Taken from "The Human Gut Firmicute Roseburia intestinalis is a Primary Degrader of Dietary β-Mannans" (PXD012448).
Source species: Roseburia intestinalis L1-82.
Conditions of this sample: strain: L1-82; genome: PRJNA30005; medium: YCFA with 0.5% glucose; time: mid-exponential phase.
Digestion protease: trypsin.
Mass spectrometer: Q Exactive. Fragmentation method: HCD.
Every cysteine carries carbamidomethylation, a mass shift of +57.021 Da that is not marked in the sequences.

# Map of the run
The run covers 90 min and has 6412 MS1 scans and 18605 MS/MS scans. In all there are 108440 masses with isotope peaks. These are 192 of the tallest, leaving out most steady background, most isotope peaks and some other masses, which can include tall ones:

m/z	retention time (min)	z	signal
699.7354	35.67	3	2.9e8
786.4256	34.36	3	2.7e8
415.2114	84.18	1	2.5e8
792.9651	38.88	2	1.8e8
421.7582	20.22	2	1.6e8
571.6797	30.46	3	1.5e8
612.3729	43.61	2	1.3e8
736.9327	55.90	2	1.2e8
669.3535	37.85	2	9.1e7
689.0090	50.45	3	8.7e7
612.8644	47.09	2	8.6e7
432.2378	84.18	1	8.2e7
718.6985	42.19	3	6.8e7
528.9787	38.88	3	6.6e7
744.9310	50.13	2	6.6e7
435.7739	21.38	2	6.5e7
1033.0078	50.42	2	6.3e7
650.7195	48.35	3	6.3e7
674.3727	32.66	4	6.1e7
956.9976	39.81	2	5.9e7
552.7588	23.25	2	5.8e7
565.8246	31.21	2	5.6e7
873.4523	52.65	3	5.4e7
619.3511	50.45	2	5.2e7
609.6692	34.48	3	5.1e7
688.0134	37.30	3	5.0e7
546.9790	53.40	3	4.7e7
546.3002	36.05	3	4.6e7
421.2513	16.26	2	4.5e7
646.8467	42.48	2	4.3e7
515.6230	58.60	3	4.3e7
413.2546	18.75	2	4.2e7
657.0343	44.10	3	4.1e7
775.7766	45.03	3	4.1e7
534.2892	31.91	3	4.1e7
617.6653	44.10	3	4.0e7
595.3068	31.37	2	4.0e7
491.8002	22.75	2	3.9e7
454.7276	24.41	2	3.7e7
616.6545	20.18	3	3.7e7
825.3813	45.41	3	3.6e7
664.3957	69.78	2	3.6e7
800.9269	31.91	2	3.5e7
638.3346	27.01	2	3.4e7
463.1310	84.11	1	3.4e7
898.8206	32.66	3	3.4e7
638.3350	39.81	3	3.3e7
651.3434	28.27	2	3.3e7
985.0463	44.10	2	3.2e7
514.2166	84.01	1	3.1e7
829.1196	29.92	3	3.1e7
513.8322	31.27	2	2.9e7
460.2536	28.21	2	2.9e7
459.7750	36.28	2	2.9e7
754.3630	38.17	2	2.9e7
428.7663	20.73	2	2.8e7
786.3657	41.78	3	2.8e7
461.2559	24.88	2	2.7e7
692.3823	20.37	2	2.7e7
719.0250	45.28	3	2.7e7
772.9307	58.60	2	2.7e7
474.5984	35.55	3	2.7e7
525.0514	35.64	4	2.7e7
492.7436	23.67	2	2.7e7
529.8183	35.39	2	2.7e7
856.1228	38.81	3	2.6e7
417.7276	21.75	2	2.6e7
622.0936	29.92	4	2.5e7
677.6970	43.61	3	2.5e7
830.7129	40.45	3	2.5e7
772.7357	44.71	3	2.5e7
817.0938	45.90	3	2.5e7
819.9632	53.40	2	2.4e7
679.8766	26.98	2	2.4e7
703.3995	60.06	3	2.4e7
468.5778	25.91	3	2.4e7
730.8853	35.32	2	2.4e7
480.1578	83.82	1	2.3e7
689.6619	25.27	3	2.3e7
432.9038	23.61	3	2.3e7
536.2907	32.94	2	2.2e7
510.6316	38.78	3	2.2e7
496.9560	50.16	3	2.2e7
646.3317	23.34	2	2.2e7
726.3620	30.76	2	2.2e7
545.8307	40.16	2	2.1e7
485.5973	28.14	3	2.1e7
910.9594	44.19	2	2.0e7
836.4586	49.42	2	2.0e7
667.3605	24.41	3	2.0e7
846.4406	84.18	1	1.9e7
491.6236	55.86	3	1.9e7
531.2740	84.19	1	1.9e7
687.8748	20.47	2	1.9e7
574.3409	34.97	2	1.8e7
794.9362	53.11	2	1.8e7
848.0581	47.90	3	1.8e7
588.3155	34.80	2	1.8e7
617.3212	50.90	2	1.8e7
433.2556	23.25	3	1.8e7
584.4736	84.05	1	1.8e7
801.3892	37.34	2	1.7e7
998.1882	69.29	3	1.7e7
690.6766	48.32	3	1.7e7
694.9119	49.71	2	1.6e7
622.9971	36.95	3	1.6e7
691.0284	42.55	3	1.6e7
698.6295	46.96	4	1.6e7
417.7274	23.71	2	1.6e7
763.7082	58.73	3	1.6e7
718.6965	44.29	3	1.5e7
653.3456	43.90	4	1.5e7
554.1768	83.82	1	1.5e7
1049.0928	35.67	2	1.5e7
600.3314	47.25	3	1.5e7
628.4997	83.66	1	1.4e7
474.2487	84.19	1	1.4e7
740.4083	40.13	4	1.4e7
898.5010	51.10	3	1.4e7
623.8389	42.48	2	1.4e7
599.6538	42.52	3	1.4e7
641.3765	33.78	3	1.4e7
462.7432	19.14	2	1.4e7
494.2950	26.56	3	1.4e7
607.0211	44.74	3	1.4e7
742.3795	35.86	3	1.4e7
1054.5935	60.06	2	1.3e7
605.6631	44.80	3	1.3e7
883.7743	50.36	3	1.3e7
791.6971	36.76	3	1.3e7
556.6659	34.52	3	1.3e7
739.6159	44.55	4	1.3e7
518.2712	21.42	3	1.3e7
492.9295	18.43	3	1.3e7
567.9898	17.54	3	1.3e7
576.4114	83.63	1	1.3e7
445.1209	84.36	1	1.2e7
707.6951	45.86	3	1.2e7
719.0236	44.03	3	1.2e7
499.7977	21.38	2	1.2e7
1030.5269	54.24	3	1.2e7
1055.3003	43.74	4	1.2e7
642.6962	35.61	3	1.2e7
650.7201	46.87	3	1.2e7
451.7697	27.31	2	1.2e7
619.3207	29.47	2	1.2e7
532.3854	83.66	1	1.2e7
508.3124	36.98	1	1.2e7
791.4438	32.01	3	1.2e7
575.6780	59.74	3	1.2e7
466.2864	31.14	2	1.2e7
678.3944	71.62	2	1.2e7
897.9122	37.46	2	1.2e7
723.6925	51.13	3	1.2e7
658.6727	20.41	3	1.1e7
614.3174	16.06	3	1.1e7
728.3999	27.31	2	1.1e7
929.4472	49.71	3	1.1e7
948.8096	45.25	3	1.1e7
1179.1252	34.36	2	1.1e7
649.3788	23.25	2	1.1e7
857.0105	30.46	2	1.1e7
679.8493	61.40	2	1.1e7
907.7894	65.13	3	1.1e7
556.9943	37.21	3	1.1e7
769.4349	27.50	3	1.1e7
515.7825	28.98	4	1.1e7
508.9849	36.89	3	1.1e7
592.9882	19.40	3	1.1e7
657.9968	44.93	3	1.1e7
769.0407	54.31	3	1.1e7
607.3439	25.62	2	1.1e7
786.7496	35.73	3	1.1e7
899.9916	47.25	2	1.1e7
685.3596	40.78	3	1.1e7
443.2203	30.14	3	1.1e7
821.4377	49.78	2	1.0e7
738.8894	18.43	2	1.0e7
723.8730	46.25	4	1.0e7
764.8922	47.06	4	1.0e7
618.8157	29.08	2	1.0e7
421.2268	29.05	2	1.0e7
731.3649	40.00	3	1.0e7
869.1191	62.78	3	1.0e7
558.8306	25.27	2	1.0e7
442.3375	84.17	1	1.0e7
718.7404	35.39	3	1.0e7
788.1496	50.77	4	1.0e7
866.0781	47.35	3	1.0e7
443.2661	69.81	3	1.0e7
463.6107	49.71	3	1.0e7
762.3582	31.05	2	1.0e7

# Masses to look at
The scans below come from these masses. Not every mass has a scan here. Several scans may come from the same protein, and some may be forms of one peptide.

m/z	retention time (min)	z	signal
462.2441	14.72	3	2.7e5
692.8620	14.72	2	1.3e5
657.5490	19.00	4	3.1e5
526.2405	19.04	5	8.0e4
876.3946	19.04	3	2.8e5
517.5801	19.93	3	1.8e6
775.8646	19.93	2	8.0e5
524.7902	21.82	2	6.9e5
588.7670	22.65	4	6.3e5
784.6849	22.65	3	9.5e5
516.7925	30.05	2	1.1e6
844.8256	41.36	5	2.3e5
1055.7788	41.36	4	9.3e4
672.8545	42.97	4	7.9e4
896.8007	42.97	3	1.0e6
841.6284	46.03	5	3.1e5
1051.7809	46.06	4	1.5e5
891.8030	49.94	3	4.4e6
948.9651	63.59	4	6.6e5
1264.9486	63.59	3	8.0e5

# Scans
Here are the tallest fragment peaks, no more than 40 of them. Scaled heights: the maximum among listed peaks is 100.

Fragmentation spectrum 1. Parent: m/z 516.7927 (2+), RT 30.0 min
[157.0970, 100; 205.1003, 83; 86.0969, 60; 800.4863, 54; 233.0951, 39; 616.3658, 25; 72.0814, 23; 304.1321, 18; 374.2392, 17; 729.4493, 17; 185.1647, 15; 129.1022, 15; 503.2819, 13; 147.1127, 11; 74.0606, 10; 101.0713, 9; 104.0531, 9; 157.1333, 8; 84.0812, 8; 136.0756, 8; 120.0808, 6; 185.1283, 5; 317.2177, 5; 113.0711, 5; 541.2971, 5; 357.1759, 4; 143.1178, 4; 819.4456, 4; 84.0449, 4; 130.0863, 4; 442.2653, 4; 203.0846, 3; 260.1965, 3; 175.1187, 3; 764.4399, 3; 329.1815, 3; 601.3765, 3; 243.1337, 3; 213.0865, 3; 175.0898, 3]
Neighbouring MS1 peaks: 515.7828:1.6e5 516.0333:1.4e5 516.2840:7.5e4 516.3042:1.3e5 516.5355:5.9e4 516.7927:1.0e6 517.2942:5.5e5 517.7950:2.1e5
Explained peaks:
mz,ion
147.1127,y1
260.1965,y2
317.2177,y3
374.2392,y4
503.2819,y5
616.3658,y6
729.4493,y7
800.4863,y8
233.0951,b2
304.1321,b3
129.1022,y1-H2O
130.0863,y1-NH3
74.0606,a1
205.1003,a2
157.1333,internal AI-CO
175.0898,internal MA-CO
185.1283,internal AI
203.0846,internal MA
243.1337,internal LE
357.1759,internal LEGG
84.0449,immonium E-H2O
84.0812,immonium K-NH3
86.0969,immonium L/I
104.0531,immonium M
Sequence: TMAILEGGIK [confident, 99%]
Protein: Cys/Met metabolism PLP-dependent enzyme (mccB, C7GD73)

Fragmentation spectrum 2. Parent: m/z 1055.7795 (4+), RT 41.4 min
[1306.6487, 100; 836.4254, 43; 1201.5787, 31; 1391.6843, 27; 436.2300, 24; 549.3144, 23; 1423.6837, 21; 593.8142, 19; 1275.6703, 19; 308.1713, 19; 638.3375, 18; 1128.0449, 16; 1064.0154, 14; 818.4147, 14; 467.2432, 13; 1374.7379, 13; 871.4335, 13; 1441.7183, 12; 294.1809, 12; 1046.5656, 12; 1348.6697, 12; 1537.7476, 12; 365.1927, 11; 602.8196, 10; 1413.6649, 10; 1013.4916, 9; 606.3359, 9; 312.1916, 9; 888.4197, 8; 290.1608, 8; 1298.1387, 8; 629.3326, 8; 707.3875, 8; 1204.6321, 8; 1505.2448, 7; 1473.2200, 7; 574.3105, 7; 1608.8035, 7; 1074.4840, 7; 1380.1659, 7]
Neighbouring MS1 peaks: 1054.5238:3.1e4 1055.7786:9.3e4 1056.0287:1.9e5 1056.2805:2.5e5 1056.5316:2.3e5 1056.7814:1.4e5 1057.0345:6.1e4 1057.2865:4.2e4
Explained peaks:
mz,ion
888.4197,y8
1074.4840,y10
1413.6649,y13
1013.4916,y18 2+
1064.0154,y19 2+
1128.0449,y20 2+
1201.5787,y21 2+
1306.6487,y23 2+
871.4335,y23 3+
1380.1659,y24 2+
1423.6837,y25 2+
1473.2200,y26 2+
308.1713,b3
365.1927,b4
436.2300,b5
549.3144,b6
606.3359,b7
707.3875,b8
836.4254,b9
467.2432,b10 2+
1046.5656,b11
574.3105,b12 2+
1204.6321,b13
602.8196,b13 2+
1275.6703,b14
638.3375,b14 2+
1374.7379,b15
1608.8035,b17
1298.1387,y23-NH3 2+
1391.6843,y25-CH4SO 2+
290.1608,b3-H2O
818.4147,b9-H2O
593.8142,b13-H2O 2+
629.3326,b14-H2O 2+
294.1809,internal PLT-H2O
312.1916,internal PLT
Sequence: AVHGALGTEPLTGAVSM(ox)PIFQTATFRHPELGESTGFAYSR [confident, 99%]
Protein: Cys/Met metabolism PLP-dependent enzyme (mccB, C7GD73)

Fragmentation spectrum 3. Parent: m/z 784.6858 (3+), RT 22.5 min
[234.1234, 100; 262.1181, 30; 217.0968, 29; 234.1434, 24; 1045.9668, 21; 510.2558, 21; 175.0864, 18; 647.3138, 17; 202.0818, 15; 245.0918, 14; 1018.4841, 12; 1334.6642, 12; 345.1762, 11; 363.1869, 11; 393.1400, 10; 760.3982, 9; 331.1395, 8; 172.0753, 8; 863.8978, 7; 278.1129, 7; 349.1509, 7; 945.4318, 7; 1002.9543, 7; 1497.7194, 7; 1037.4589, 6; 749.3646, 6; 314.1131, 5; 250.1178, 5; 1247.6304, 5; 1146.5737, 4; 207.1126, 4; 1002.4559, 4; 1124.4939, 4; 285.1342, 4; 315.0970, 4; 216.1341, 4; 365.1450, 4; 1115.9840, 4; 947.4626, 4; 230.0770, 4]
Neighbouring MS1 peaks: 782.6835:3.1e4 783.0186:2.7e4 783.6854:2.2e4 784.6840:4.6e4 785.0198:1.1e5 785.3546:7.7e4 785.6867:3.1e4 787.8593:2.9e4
Explained peaks:
mz,ion
234.1434,y2
363.1869,y3
510.2558,y4
647.3138,y5
760.3982,y6
1018.4841,y8
1146.5737,y9
1247.6304,y10
1334.6642,y11
1497.7194,y12
749.3646,y12 2+
863.8978,y14 2+
945.4318,y15 2+
1002.4559,y16 2+
1045.9668,y17 2+
262.1181,b2
349.1509,b3
216.1341,y2-H2O
345.1762,y3-H2O
1037.4589,y17-NH3 2+
245.0918,b2-NH3
331.1395,b3-H2O
234.1234,a2
202.0818,internal SN
230.0770,internal ND
250.1178,internal NY-CO
278.1129,internal NY
285.1342,internal HF
365.1450,internal SNY
393.1400,internal YND
1002.9543,y16 2+ M+1
Sequence: NFSNYNDYSTKEELHFESK [confident, 99%]
Protein: Cys/Met metabolism PLP-dependent enzyme (mccB, C7GD73)

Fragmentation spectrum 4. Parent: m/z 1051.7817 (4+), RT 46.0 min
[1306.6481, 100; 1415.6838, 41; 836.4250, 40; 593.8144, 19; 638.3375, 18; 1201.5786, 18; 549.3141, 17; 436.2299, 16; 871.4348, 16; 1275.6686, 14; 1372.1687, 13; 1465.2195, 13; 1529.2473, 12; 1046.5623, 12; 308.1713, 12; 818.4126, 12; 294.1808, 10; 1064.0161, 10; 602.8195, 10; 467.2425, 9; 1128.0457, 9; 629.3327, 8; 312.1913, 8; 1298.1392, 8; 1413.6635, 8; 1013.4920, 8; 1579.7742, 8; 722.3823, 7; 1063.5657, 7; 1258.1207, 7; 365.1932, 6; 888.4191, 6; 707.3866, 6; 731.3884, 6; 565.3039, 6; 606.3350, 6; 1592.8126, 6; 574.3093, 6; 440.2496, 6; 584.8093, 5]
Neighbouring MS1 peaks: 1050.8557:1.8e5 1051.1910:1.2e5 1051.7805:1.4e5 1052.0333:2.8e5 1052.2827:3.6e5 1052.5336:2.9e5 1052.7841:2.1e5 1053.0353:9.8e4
Against scan 2, the neutral mass is about 15.99 Da lighter. Shared peaks include scan 2's y8, y13, y18 2+, y19 2+, y20 2+, y21 2+, y23 2+ and y23 3+. Shifted by that mass, divided by the ion's charge: scan 2's b17 to 1592.8126, y24 2+ to 1372.1687, y25 2+ to 1415.6838, y26 2+ to 1465.2195.
Explained peaks:
mz,ion
888.4191,y8
1413.6635,y13
1013.4920,y18 2+
1064.0161,y19 2+
1128.0457,y20 2+
1201.5786,y21 2+
1258.1207,y22 2+
1306.6481,y23 2+
871.4348,y23 3+
1372.1687,y24 2+
1415.6838,y25 2+
1465.2195,y26 2+
1529.2473,y28 2+
1579.7742,y29 2+
308.1713,b3
365.1932,b4
436.2299,b5
549.3141,b6
606.3350,b7
707.3866,b8
836.4250,b9
467.2425,b10 2+
1046.5623,b11
574.3093,b12 2+
602.8195,b13 2+
1275.6686,b14
638.3375,b14 2+
731.3884,b16 2+
1592.8126,b17
1298.1392,y23-NH3 2+
818.4126,b9-H2O
565.3039,b12-H2O 2+
593.8144,b13-H2O 2+
629.3327,b14-H2O 2+
722.3823,b16-H2O 2+
294.1808,internal PLT-H2O
312.1913,internal PLT
440.2496,internal PLTGA
Sequence: AVHGALGTEPLTGAVSMPIFQTATFRHPELGESTGFAYSR [confident, 99%]
Protein: Cys/Met metabolism PLP-dependent enzyme (mccB, C7GD73)

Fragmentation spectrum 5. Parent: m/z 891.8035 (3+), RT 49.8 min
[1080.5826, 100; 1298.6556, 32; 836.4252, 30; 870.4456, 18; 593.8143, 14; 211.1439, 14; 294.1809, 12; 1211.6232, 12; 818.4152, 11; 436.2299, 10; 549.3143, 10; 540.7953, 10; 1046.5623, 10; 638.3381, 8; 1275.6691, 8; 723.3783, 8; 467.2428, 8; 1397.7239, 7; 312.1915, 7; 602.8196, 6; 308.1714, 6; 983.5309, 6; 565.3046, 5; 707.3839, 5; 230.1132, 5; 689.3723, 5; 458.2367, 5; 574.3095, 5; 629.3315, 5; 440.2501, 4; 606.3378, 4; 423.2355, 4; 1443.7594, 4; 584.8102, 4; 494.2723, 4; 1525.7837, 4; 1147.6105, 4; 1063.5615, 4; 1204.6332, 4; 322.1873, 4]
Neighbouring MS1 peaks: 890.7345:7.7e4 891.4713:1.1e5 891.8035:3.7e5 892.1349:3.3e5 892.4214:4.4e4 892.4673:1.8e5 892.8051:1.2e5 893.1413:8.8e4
Explained peaks:
mz,ion
322.1873,y2
423.2355,y3
494.2723,y4
723.3783,y6
870.4456,y7
983.5309,y8
1080.5826,y9
540.7953,y9 2+
1211.6232,y10
1298.6556,y11
1397.7239,y12
1525.7837,y14
308.1714,b3
436.2299,b5
549.3143,b6
606.3378,b7
707.3839,b8
836.4252,b9
467.2428,b10 2+
1046.5623,b11
1147.6105,b12
574.3095,b12 2+
1204.6332,b13
602.8196,b13 2+
1275.6691,b14
638.3381,b14 2+
1063.5615,y9-NH3
689.3723,b8-H2O
818.4152,b9-H2O
458.2367,b10-H2O 2+
565.3046,b12-H2O 2+
593.8143,b13-H2O 2+
629.3315,b14-H2O 2+
1443.7594,b16-H2O
211.1439,internal PL
230.1132,internal QT
294.1809,internal PLT-H2O
312.1915,internal PLT
440.2501,internal PLTGA
Sequence: AVHGALGTEPLTGAVSMPIFQTATFR isolated at M+1 [confident, 99%]
Protein: Cys/Met metabolism PLP-dependent enzyme (mccB, C7GD73)

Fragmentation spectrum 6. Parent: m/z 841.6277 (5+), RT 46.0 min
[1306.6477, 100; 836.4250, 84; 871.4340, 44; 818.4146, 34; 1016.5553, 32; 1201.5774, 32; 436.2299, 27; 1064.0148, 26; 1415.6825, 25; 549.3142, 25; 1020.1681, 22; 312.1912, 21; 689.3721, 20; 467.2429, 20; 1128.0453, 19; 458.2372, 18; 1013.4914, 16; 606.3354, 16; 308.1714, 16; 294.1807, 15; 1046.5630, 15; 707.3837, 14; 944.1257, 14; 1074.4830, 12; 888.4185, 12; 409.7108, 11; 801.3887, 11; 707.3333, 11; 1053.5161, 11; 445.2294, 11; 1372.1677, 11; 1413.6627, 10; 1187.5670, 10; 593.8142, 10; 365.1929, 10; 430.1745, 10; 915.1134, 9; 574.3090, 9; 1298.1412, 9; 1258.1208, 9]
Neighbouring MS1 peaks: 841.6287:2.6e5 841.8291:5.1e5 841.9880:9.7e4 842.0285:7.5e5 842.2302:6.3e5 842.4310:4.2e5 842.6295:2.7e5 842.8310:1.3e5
The same neutral mass as scan 4, at another charge and at about the same time. Recurring here: scan 4's y19 2+, y20 2+, y21 2+, y22 2+, y23 2+, y23 3+, y24 2+ and y25 2+.
Explained peaks:
mz,ion
801.3887,y7
888.4185,y8
1074.4830,y10
1187.5670,y11
1413.6627,y13
707.3333,y13 2+
1013.4914,y18 2+
1064.0148,y19 2+
1128.0453,y20 2+
1201.5774,y21 2+
1258.1208,y22 2+
1306.6477,y23 2+
871.4340,y23 3+
1372.1677,y24 2+
915.1134,y24 3+
1415.6825,y25 2+
944.1257,y25 3+
1053.5161,y29 3+
308.1714,b3
365.1929,b4
436.2299,b5
549.3142,b6
606.3354,b7
707.3837,b8
836.4250,b9
467.2429,b10 2+
1046.5630,b11
574.3090,b12 2+
1298.1412,y23-NH3 2+
689.3721,b8-H2O
818.4146,b9-H2O
409.7108,b9-H2O 2+
458.2372,b10-H2O 2+
593.8142,b13-H2O 2+
294.1807,internal PLT-H2O
312.1912,internal PLT
Sequence: AVHGALGTEPLTGAVSMPIFQTATFRHPELGESTGFAYSR [confident, 99%]
Protein: Cys/Met metabolism PLP-dependent enzyme (mccB, C7GD73)

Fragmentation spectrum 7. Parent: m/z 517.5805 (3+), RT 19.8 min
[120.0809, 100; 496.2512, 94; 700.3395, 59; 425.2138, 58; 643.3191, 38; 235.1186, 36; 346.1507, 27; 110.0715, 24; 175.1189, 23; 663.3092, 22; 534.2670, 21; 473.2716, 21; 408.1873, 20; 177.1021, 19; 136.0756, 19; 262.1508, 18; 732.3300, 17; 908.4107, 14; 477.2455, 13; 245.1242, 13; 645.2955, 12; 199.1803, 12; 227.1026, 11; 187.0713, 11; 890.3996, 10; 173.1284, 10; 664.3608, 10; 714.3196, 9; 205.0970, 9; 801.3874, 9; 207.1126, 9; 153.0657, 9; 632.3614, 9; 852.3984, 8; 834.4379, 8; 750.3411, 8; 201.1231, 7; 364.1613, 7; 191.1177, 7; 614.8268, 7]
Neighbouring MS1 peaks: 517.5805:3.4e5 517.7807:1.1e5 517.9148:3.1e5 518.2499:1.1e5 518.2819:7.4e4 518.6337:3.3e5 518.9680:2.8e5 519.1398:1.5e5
Explained peaks:
mz,ion
175.1189,y1
262.1508,y2
425.2138,y3
496.2512,y4
643.3191,y5
700.3395,y6
801.3874,y7
235.1186,b2
364.1613,b3
477.2455,b4
534.2670,b5
663.3092,b6
750.3411,b7
908.4107,b9
645.2955,b12 2+
245.1242,y2-NH3
408.1873,y3-NH3
346.1507,b3-H2O
732.3300,b7-H2O
890.3996,b9-H2O
177.1021,internal GF-CO
187.0713,internal GE
205.0970,internal GF
227.1026,internal PE
110.0715,immonium H
120.0809,immonium F
136.0756,immonium Y
Sequence: HPELGESTGFAYSR [confident, 99%]
Protein: Cys/Met metabolism PLP-dependent enzyme (mccB, C7GD73)

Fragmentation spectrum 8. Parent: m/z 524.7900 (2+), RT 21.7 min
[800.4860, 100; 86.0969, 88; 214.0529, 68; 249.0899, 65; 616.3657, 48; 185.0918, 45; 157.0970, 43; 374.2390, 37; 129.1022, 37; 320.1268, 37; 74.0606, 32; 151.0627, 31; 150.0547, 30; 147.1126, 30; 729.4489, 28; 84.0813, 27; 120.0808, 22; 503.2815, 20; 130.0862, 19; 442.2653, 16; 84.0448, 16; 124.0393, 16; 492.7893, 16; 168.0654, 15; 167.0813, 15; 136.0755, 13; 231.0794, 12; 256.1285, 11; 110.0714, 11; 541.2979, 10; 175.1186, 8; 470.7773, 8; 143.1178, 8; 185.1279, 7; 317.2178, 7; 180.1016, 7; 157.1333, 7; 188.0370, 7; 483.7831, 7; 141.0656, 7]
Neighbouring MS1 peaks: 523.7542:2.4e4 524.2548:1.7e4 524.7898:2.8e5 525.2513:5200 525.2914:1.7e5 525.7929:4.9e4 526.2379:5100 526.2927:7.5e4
Relative to scan 1, the neutral mass is about 15.99 Da heavier. Shared peaks include scan 1's y1, y3, y4, y5, y6, y7 and y8. Moved by the same mass: that scan's b2 to 249.0899, b3 to 320.1268.
Explained peaks:
mz,ion
147.1126,y1
317.2178,y3
374.2390,y4
503.2815,y5
616.3657,y6
729.4489,y7
800.4860,y8
249.0899,b2
320.1268,b3
129.1022,y1-H2O
130.0862,y1-NH3
185.0918,b2-CH4SO
231.0794,b2-H2O
256.1285,b3-CH4SO
74.0606,a1
492.7893,parent-CH4SO 2+
157.1333,internal AI-CO
185.1279,internal AI
84.0448,immonium E-H2O
84.0813,immonium K-NH3
86.0969,immonium L/I
Sequence: TM(ox)AILEGGIK [confident, 99%]
Protein: Cys/Met metabolism PLP-dependent enzyme (mccB, C7GD73)

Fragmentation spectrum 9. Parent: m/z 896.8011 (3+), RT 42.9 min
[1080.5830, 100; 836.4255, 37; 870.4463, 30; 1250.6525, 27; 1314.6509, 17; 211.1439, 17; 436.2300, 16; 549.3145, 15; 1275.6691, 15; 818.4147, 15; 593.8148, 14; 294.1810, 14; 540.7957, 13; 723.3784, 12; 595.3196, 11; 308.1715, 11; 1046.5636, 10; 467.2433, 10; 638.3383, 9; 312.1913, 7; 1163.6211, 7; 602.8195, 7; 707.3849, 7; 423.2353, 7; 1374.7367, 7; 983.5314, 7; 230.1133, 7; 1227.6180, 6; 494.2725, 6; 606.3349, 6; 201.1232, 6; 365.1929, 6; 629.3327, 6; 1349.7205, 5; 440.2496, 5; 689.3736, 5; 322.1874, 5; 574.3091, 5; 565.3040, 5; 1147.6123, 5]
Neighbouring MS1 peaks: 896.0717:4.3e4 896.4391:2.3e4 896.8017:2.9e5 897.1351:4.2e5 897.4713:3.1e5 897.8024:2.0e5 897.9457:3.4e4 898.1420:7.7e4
Against scan 2, the neutral mass is about 1531.71 Da lighter. Shared peaks include that scan's b9, b10 2+, b11, b12 2+, b13 2+, b14, b14 2+ and b15. Shifted by that mass, divided by the ion's charge: that scan's y23 2+ to 540.7957 (y9 2+ here).
Explained peaks:
mz,ion
322.1874,y2
423.2353,y3
494.2725,y4
595.3196,y5
723.3784,y6
870.4463,y7
983.5314,y8
1080.5830,y9
540.7957,y9 2+
1227.6180,y10
1314.6509,y11
308.1715,b3
365.1929,b4
436.2300,b5
549.3145,b6
606.3349,b7
707.3849,b8
836.4255,b9
467.2433,b10 2+
1046.5636,b11
1147.6123,b12
574.3091,b12 2+
602.8195,b13 2+
1275.6691,b14
638.3383,b14 2+
1374.7367,b15
1163.6211,y10-CH4SO
1250.6525,y11-CH4SO
1349.7205,y12-CH4SO
689.3736,b8-H2O
818.4147,b9-H2O
565.3040,b12-H2O 2+
593.8148,b13-H2O 2+
629.3327,b14-H2O 2+
211.1439,internal PL
230.1133,internal QT
294.1810,internal PLT-H2O
312.1913,internal PLT
440.2496,internal PLTGA
Sequence: AVHGALGTEPLTGAVSM(ox)PIFQTATFR [confident, 99%]
Protein: Cys/Met metabolism PLP-dependent enzyme (mccB, C7GD73)

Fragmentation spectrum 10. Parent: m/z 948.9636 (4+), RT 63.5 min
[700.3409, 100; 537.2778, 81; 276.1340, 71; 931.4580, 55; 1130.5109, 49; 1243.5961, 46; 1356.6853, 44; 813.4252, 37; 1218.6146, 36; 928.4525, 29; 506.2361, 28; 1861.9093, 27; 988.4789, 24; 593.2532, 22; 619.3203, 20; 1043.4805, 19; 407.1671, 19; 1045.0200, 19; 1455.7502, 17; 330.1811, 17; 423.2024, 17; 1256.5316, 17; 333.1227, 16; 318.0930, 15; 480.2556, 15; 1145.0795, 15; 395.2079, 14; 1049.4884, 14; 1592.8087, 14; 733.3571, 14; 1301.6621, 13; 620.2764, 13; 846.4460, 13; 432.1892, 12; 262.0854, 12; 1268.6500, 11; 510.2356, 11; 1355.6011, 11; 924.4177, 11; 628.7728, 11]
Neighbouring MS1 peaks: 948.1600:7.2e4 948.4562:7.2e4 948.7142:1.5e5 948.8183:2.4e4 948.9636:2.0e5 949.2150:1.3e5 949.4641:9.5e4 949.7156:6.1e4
Explained peaks:
mz,ion
480.2556,y4
537.2778,y5
700.3409,y6
813.4252,y7
928.4525,y8
1043.4805,y9
1130.5109,y10
1243.5961,y11
1356.6853,y12
1455.7502,y13
1592.8087,y14
1861.9093,y17
931.4580,y17 2+
988.4789,y18 2+
1045.0200,y19 2+
1145.0795,y21 2+
1218.6146,y22 2+
276.1340,b3
423.2024,b4
510.2356,b5
924.4177,b10
1256.5316,b13
1355.6011,b14
395.2079,a4
262.0854,internal NM(ox)
318.0930,internal SDD
333.1227,internal ANM(ox)
407.1671,internal PGDH
432.1892,internal NM(ox)AV
506.2361,internal PGDHV
619.3203,internal PGDHVI
Sequence: GFAFSSGQAANM(ox)AVFSLLNPGDHVILSDDIYGGTFR isolated at M+2 [confident, 99%]
Protein: Cys/Met metabolism PLP-dependent enzyme (mccB, C7GD73)

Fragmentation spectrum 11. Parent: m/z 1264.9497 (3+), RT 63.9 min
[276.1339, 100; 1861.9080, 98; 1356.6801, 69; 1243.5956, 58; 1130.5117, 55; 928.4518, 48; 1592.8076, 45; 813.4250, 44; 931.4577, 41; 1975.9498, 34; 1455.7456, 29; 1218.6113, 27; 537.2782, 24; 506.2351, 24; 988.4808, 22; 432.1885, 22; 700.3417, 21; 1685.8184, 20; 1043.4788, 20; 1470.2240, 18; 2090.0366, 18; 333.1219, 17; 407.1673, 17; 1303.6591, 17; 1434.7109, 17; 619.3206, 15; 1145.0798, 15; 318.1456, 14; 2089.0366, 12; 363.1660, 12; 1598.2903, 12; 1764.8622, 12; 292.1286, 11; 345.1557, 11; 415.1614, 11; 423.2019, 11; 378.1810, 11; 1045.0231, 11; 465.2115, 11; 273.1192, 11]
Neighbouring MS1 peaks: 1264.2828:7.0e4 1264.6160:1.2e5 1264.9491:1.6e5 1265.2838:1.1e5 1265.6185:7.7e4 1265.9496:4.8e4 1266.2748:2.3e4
Explained peaks:
mz,ion
537.2782,y5
700.3417,y6
813.4250,y7
928.4518,y8
1043.4788,y9
1130.5117,y10
1243.5956,y11
1356.6801,y12
1455.7456,y13
1592.8076,y14
1764.8622,y16
1861.9080,y17
931.4577,y17 2+
1975.9498,y18
988.4808,y18 2+
2089.0366,y19
1045.0231,y19 2+
1145.0798,y21 2+
1218.6113,y22 2+
1303.6591,y24 2+
1470.2240,y27 2+
276.1339,b3
423.2019,b4
273.1192,internal SGQ
318.1456,internal M(ox)AV
363.1660,internal GGTF
407.1673,internal PGDH
506.2351,internal PGDHV
619.3206,internal PGDHVI
2090.0366,y19 M+1
Sequence: GFAFSSGQAAN(deam)M(ox)AVFSLLNPGDHVILSDDIYGGTFR isolated at M+1 [likely, 75%]; else GFAFSSGQAANM(ox)AVFSLLNPGDHVILSDDIYGGTFR isolated at M+2 [unlikely, 10%]
Protein: Cys/Met metabolism PLP-dependent enzyme (mccB, C7GD73)

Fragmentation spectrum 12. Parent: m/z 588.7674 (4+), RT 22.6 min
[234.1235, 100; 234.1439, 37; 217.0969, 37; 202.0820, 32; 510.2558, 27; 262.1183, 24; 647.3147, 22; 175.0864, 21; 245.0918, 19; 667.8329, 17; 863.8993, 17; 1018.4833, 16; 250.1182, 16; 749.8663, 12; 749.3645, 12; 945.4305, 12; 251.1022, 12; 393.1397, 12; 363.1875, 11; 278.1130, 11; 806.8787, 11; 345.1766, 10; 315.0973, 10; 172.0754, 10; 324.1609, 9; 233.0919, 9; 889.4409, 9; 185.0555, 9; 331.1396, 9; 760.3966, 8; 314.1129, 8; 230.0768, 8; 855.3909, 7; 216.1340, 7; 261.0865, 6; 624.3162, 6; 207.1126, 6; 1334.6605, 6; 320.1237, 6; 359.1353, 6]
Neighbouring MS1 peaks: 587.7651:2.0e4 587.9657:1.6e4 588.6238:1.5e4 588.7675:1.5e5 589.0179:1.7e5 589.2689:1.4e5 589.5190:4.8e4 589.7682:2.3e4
Same neutral mass as scan 3, at another charge and at about the same time. The peaks in common include scan 3's y4, y5, y6, y8, y11, y12 2+, y14 2+ and y15 2+.
Explained peaks:
mz,ion
234.1439,y2
363.1875,y3
510.2558,y4
647.3147,y5
324.1609,y5 2+
760.3966,y6
889.4409,y7
1018.4833,y8
624.3162,y10 2+
1334.6605,y11
667.8329,y11 2+
749.3645,y12 2+
806.8787,y13 2+
863.8993,y14 2+
945.4305,y15 2+
262.1183,b2
216.1340,y2-H2O
345.1766,y3-H2O
855.3909,y14-NH3 2+
245.0918,b2-NH3
331.1396,b3-H2O
234.1235,a2
202.0820,internal SN
230.0768,internal ND
233.0919,internal YS-H2O
250.1182,internal NY-CO
251.1022,internal YS
278.1130,internal NY
393.1397,internal YND
749.8663,y12 2+ M+1
Sequence: NFSNYNDYSTKEELHFESK [confident, 99%]
Protein: Cys/Met metabolism PLP-dependent enzyme (mccB, C7GD73)

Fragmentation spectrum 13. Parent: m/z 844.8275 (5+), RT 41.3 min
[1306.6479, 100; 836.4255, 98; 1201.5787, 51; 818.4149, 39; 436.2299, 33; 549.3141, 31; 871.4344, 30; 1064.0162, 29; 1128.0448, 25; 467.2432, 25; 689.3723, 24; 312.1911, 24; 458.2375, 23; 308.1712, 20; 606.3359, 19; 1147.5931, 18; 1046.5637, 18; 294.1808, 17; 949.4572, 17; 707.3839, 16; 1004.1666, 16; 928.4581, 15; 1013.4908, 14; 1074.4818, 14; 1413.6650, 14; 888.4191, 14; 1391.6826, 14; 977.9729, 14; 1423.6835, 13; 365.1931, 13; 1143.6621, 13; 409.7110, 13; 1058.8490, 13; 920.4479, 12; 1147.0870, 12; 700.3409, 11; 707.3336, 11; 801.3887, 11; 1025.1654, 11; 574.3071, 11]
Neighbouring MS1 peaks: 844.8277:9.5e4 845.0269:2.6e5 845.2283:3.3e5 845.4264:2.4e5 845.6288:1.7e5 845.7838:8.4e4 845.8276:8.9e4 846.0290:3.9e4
Same neutral mass as scan 2, at another charge and at about the same time. The peaks in common include scan 2's y13, y18 2+, y19 2+, y20 2+, y21 2+, y23 2+, y23 3+ and y25 2+.
Explained peaks:
mz,ion
700.3409,y6
801.3887,y7
888.4191,y8
1074.4818,y10
1413.6650,y13
707.3336,y13 2+
977.9729,y17 2+
1013.4908,y18 2+
1064.0162,y19 2+
1128.0448,y20 2+
1201.5787,y21 2+
1306.6479,y23 2+
871.4344,y23 3+
920.4479,y24 3+
1423.6835,y25 2+
949.4572,y25 3+
1025.1654,y28 3+
1058.8490,y29 3+
308.1712,b3
365.1931,b4
436.2299,b5
549.3141,b6
606.3359,b7
707.3839,b8
836.4255,b9
467.2432,b10 2+
1046.5637,b11
574.3071,b12 2+
1391.6826,y25-CH4SO 2+
689.3723,b8-H2O
818.4149,b9-H2O
409.7110,b9-H2O 2+
458.2375,b10-H2O 2+
294.1808,internal PLT-H2O
312.1911,internal PLT
Sequence: AVHGALGTEPLTGAVSM(ox)PIFQTATFRHPELGESTGFAYSR [confident, 99%]
Protein: Cys/Met metabolism PLP-dependent enzyme (mccB, C7GD73)

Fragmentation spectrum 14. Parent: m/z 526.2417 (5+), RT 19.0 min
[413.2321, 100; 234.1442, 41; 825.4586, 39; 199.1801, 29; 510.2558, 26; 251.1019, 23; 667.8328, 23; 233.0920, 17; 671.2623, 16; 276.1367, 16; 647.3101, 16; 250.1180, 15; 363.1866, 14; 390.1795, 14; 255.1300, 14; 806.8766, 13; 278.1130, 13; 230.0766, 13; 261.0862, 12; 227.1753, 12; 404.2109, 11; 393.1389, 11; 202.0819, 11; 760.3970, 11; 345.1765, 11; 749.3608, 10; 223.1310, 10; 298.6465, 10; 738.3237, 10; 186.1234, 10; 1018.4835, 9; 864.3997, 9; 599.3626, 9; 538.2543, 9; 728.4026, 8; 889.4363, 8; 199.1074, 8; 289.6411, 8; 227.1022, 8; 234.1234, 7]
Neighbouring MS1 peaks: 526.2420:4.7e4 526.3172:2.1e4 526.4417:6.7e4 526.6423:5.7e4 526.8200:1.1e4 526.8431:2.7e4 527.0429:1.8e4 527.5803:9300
Against scan 12, this peptide measures about 275.13 Da heavier. Shared peaks include scan 12's y4, y5, y6, y7, y8, y11 2+, y12 2+ and y13 2+.
Explained peaks:
mz,ion
234.1442,y2
363.1866,y3
510.2558,y4
647.3101,y5
760.3970,y6
889.4363,y7
1018.4835,y8
667.8328,y11 2+
749.3608,y12 2+
806.8766,y13 2+
538.2543,y13 3+
276.1367,b2
390.1795,b3
738.3237,b6
345.1765,y3-H2O
393.1389,internal YND
Sequence: M(ox)KNFSNYNDYSTKEELHFESK [confident, 99%]
Protein: Cys/Met metabolism PLP-dependent enzyme (mccB, C7GD73)

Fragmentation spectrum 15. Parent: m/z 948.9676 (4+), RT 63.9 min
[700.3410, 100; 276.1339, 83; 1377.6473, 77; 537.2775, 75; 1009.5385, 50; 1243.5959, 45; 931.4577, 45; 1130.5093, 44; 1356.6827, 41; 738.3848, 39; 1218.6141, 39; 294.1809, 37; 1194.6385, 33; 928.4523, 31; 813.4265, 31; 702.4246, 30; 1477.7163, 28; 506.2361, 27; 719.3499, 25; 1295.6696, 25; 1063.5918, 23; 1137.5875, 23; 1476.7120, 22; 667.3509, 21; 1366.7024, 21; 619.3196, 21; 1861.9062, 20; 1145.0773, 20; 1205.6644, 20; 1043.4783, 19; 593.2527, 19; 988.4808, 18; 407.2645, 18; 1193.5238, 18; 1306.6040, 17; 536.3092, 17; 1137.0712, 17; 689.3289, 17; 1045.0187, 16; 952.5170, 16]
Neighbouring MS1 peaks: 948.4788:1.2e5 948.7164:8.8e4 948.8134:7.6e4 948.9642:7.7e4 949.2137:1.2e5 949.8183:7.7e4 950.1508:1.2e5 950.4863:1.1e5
Explained peaks:
mz,ion
537.2775,y5
700.3410,y6
813.4265,y7
928.4523,y8
1043.4783,y9
1130.5093,y10
1243.5959,y11
1356.6827,y12
1861.9062,y17
931.4577,y17 2+
988.4808,y18 2+
1045.0187,y19 2+
1145.0773,y21 2+
1218.6141,y22 2+
276.1339,b3
506.2361,internal PGDHV
619.3196,internal PGDHVI
Sequence: GFAFSSGQAANM(ox)AVFSLLNPGDHVILSDDIYGGTFR isolated at M+2 [probable, 90%]
Protein: Cys/Met metabolism PLP-dependent enzyme (mccB, C7GD73)

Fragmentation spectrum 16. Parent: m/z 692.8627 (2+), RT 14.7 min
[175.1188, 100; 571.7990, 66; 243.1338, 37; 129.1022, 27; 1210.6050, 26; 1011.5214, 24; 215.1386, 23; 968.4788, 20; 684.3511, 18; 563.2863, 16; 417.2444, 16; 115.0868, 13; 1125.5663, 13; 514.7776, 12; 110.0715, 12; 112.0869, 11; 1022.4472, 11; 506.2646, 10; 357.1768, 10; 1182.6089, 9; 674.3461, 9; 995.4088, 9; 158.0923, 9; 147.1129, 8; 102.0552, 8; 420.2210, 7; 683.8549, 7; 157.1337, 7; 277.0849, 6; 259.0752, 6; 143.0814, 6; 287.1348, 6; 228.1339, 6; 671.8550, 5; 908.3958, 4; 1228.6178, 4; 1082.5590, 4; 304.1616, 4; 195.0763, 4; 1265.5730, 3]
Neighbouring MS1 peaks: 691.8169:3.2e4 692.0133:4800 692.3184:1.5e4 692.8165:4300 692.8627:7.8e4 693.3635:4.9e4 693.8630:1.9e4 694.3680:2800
Explained peaks:
mz,ion
175.1188,y1
304.1616,y2
417.2444,y3
674.3461,y5
514.7776,y8 2+
571.7990,y9 2+
243.1338,b2
357.1768,b3
420.2210,b7 2+
968.4788,b8
1210.6050,b10
158.0923,y1-NH3
287.1348,y2-NH3
1011.5214,y8-NH3
506.2646,y8-NH3 2+
1125.5663,y9-NH3
563.2863,y9-NH3 2+
215.1386,a2
1182.6089,a10
683.8549,parent-H2O 2+
684.3511,parent-NH3 2+
102.0552,immonium E
112.0869,immonium R-NH3
Sequence: LENPTRQELER [confident, 99%]
Protein: Cys/Met metabolism PLP-dependent enzyme (mccB, C7GD73)

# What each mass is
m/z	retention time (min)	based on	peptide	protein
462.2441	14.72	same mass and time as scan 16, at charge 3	LENPTRQELER	mccB
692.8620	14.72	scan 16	LENPTRQELER	mccB
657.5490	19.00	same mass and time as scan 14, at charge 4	M(ox)KNFSNYNDYSTKEELHFESK	mccB
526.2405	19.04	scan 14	M(ox)KNFSNYNDYSTKEELHFESK	mccB
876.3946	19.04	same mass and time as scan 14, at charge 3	M(ox)KNFSNYNDYSTKEELHFESK	mccB
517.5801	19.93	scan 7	HPELGESTGFAYSR	mccB
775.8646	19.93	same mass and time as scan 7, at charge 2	HPELGESTGFAYSR	mccB
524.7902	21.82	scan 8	TM(ox)AILEGGIK	mccB
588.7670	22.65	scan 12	NFSNYNDYSTKEELHFESK	mccB
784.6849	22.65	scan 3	NFSNYNDYSTKEELHFESK	mccB
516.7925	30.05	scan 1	TMAILEGGIK	mccB
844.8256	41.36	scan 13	AVHGALGTEPLTGAVSM(ox)PIFQTATFRHPELGESTGFAYSR	mccB
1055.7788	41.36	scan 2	AVHGALGTEPLTGAVSM(ox)PIFQTATFRHPELGESTGFAYSR	mccB
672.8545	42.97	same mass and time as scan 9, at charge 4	AVHGALGTEPLTGAVSM(ox)PIFQTATFR	mccB
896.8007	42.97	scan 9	AVHGALGTEPLTGAVSM(ox)PIFQTATFR	mccB
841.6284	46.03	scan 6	AVHGALGTEPLTGAVSMPIFQTATFRHPELGESTGFAYSR	mccB
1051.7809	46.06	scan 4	AVHGALGTEPLTGAVSMPIFQTATFRHPELGESTGFAYSR	mccB
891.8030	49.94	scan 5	AVHGALGTEPLTGAVSMPIFQTATFR isolated at M+1	mccB
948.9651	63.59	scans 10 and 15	GFAFSSGQAANM(ox)AVFSLLNPGDHVILSDDIYGGTFR isolated at M+2	mccB
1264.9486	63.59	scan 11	GFAFSSGQAAN(deam)M(ox)AVFSLLNPGDHVILSDDIYGGTFR isolated at M+1 (uncertain)	mccB

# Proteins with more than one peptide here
- Scans 1, 2, 3, 4, 5, 6, 7, 8, 9, 10, 11, 12, 13, 14, 15 and 16: 8 peptides of Cys/Met metabolism PLP-dependent enzyme (mccB, C7GD73). These scans cover residues 1-118 of its 394 residues.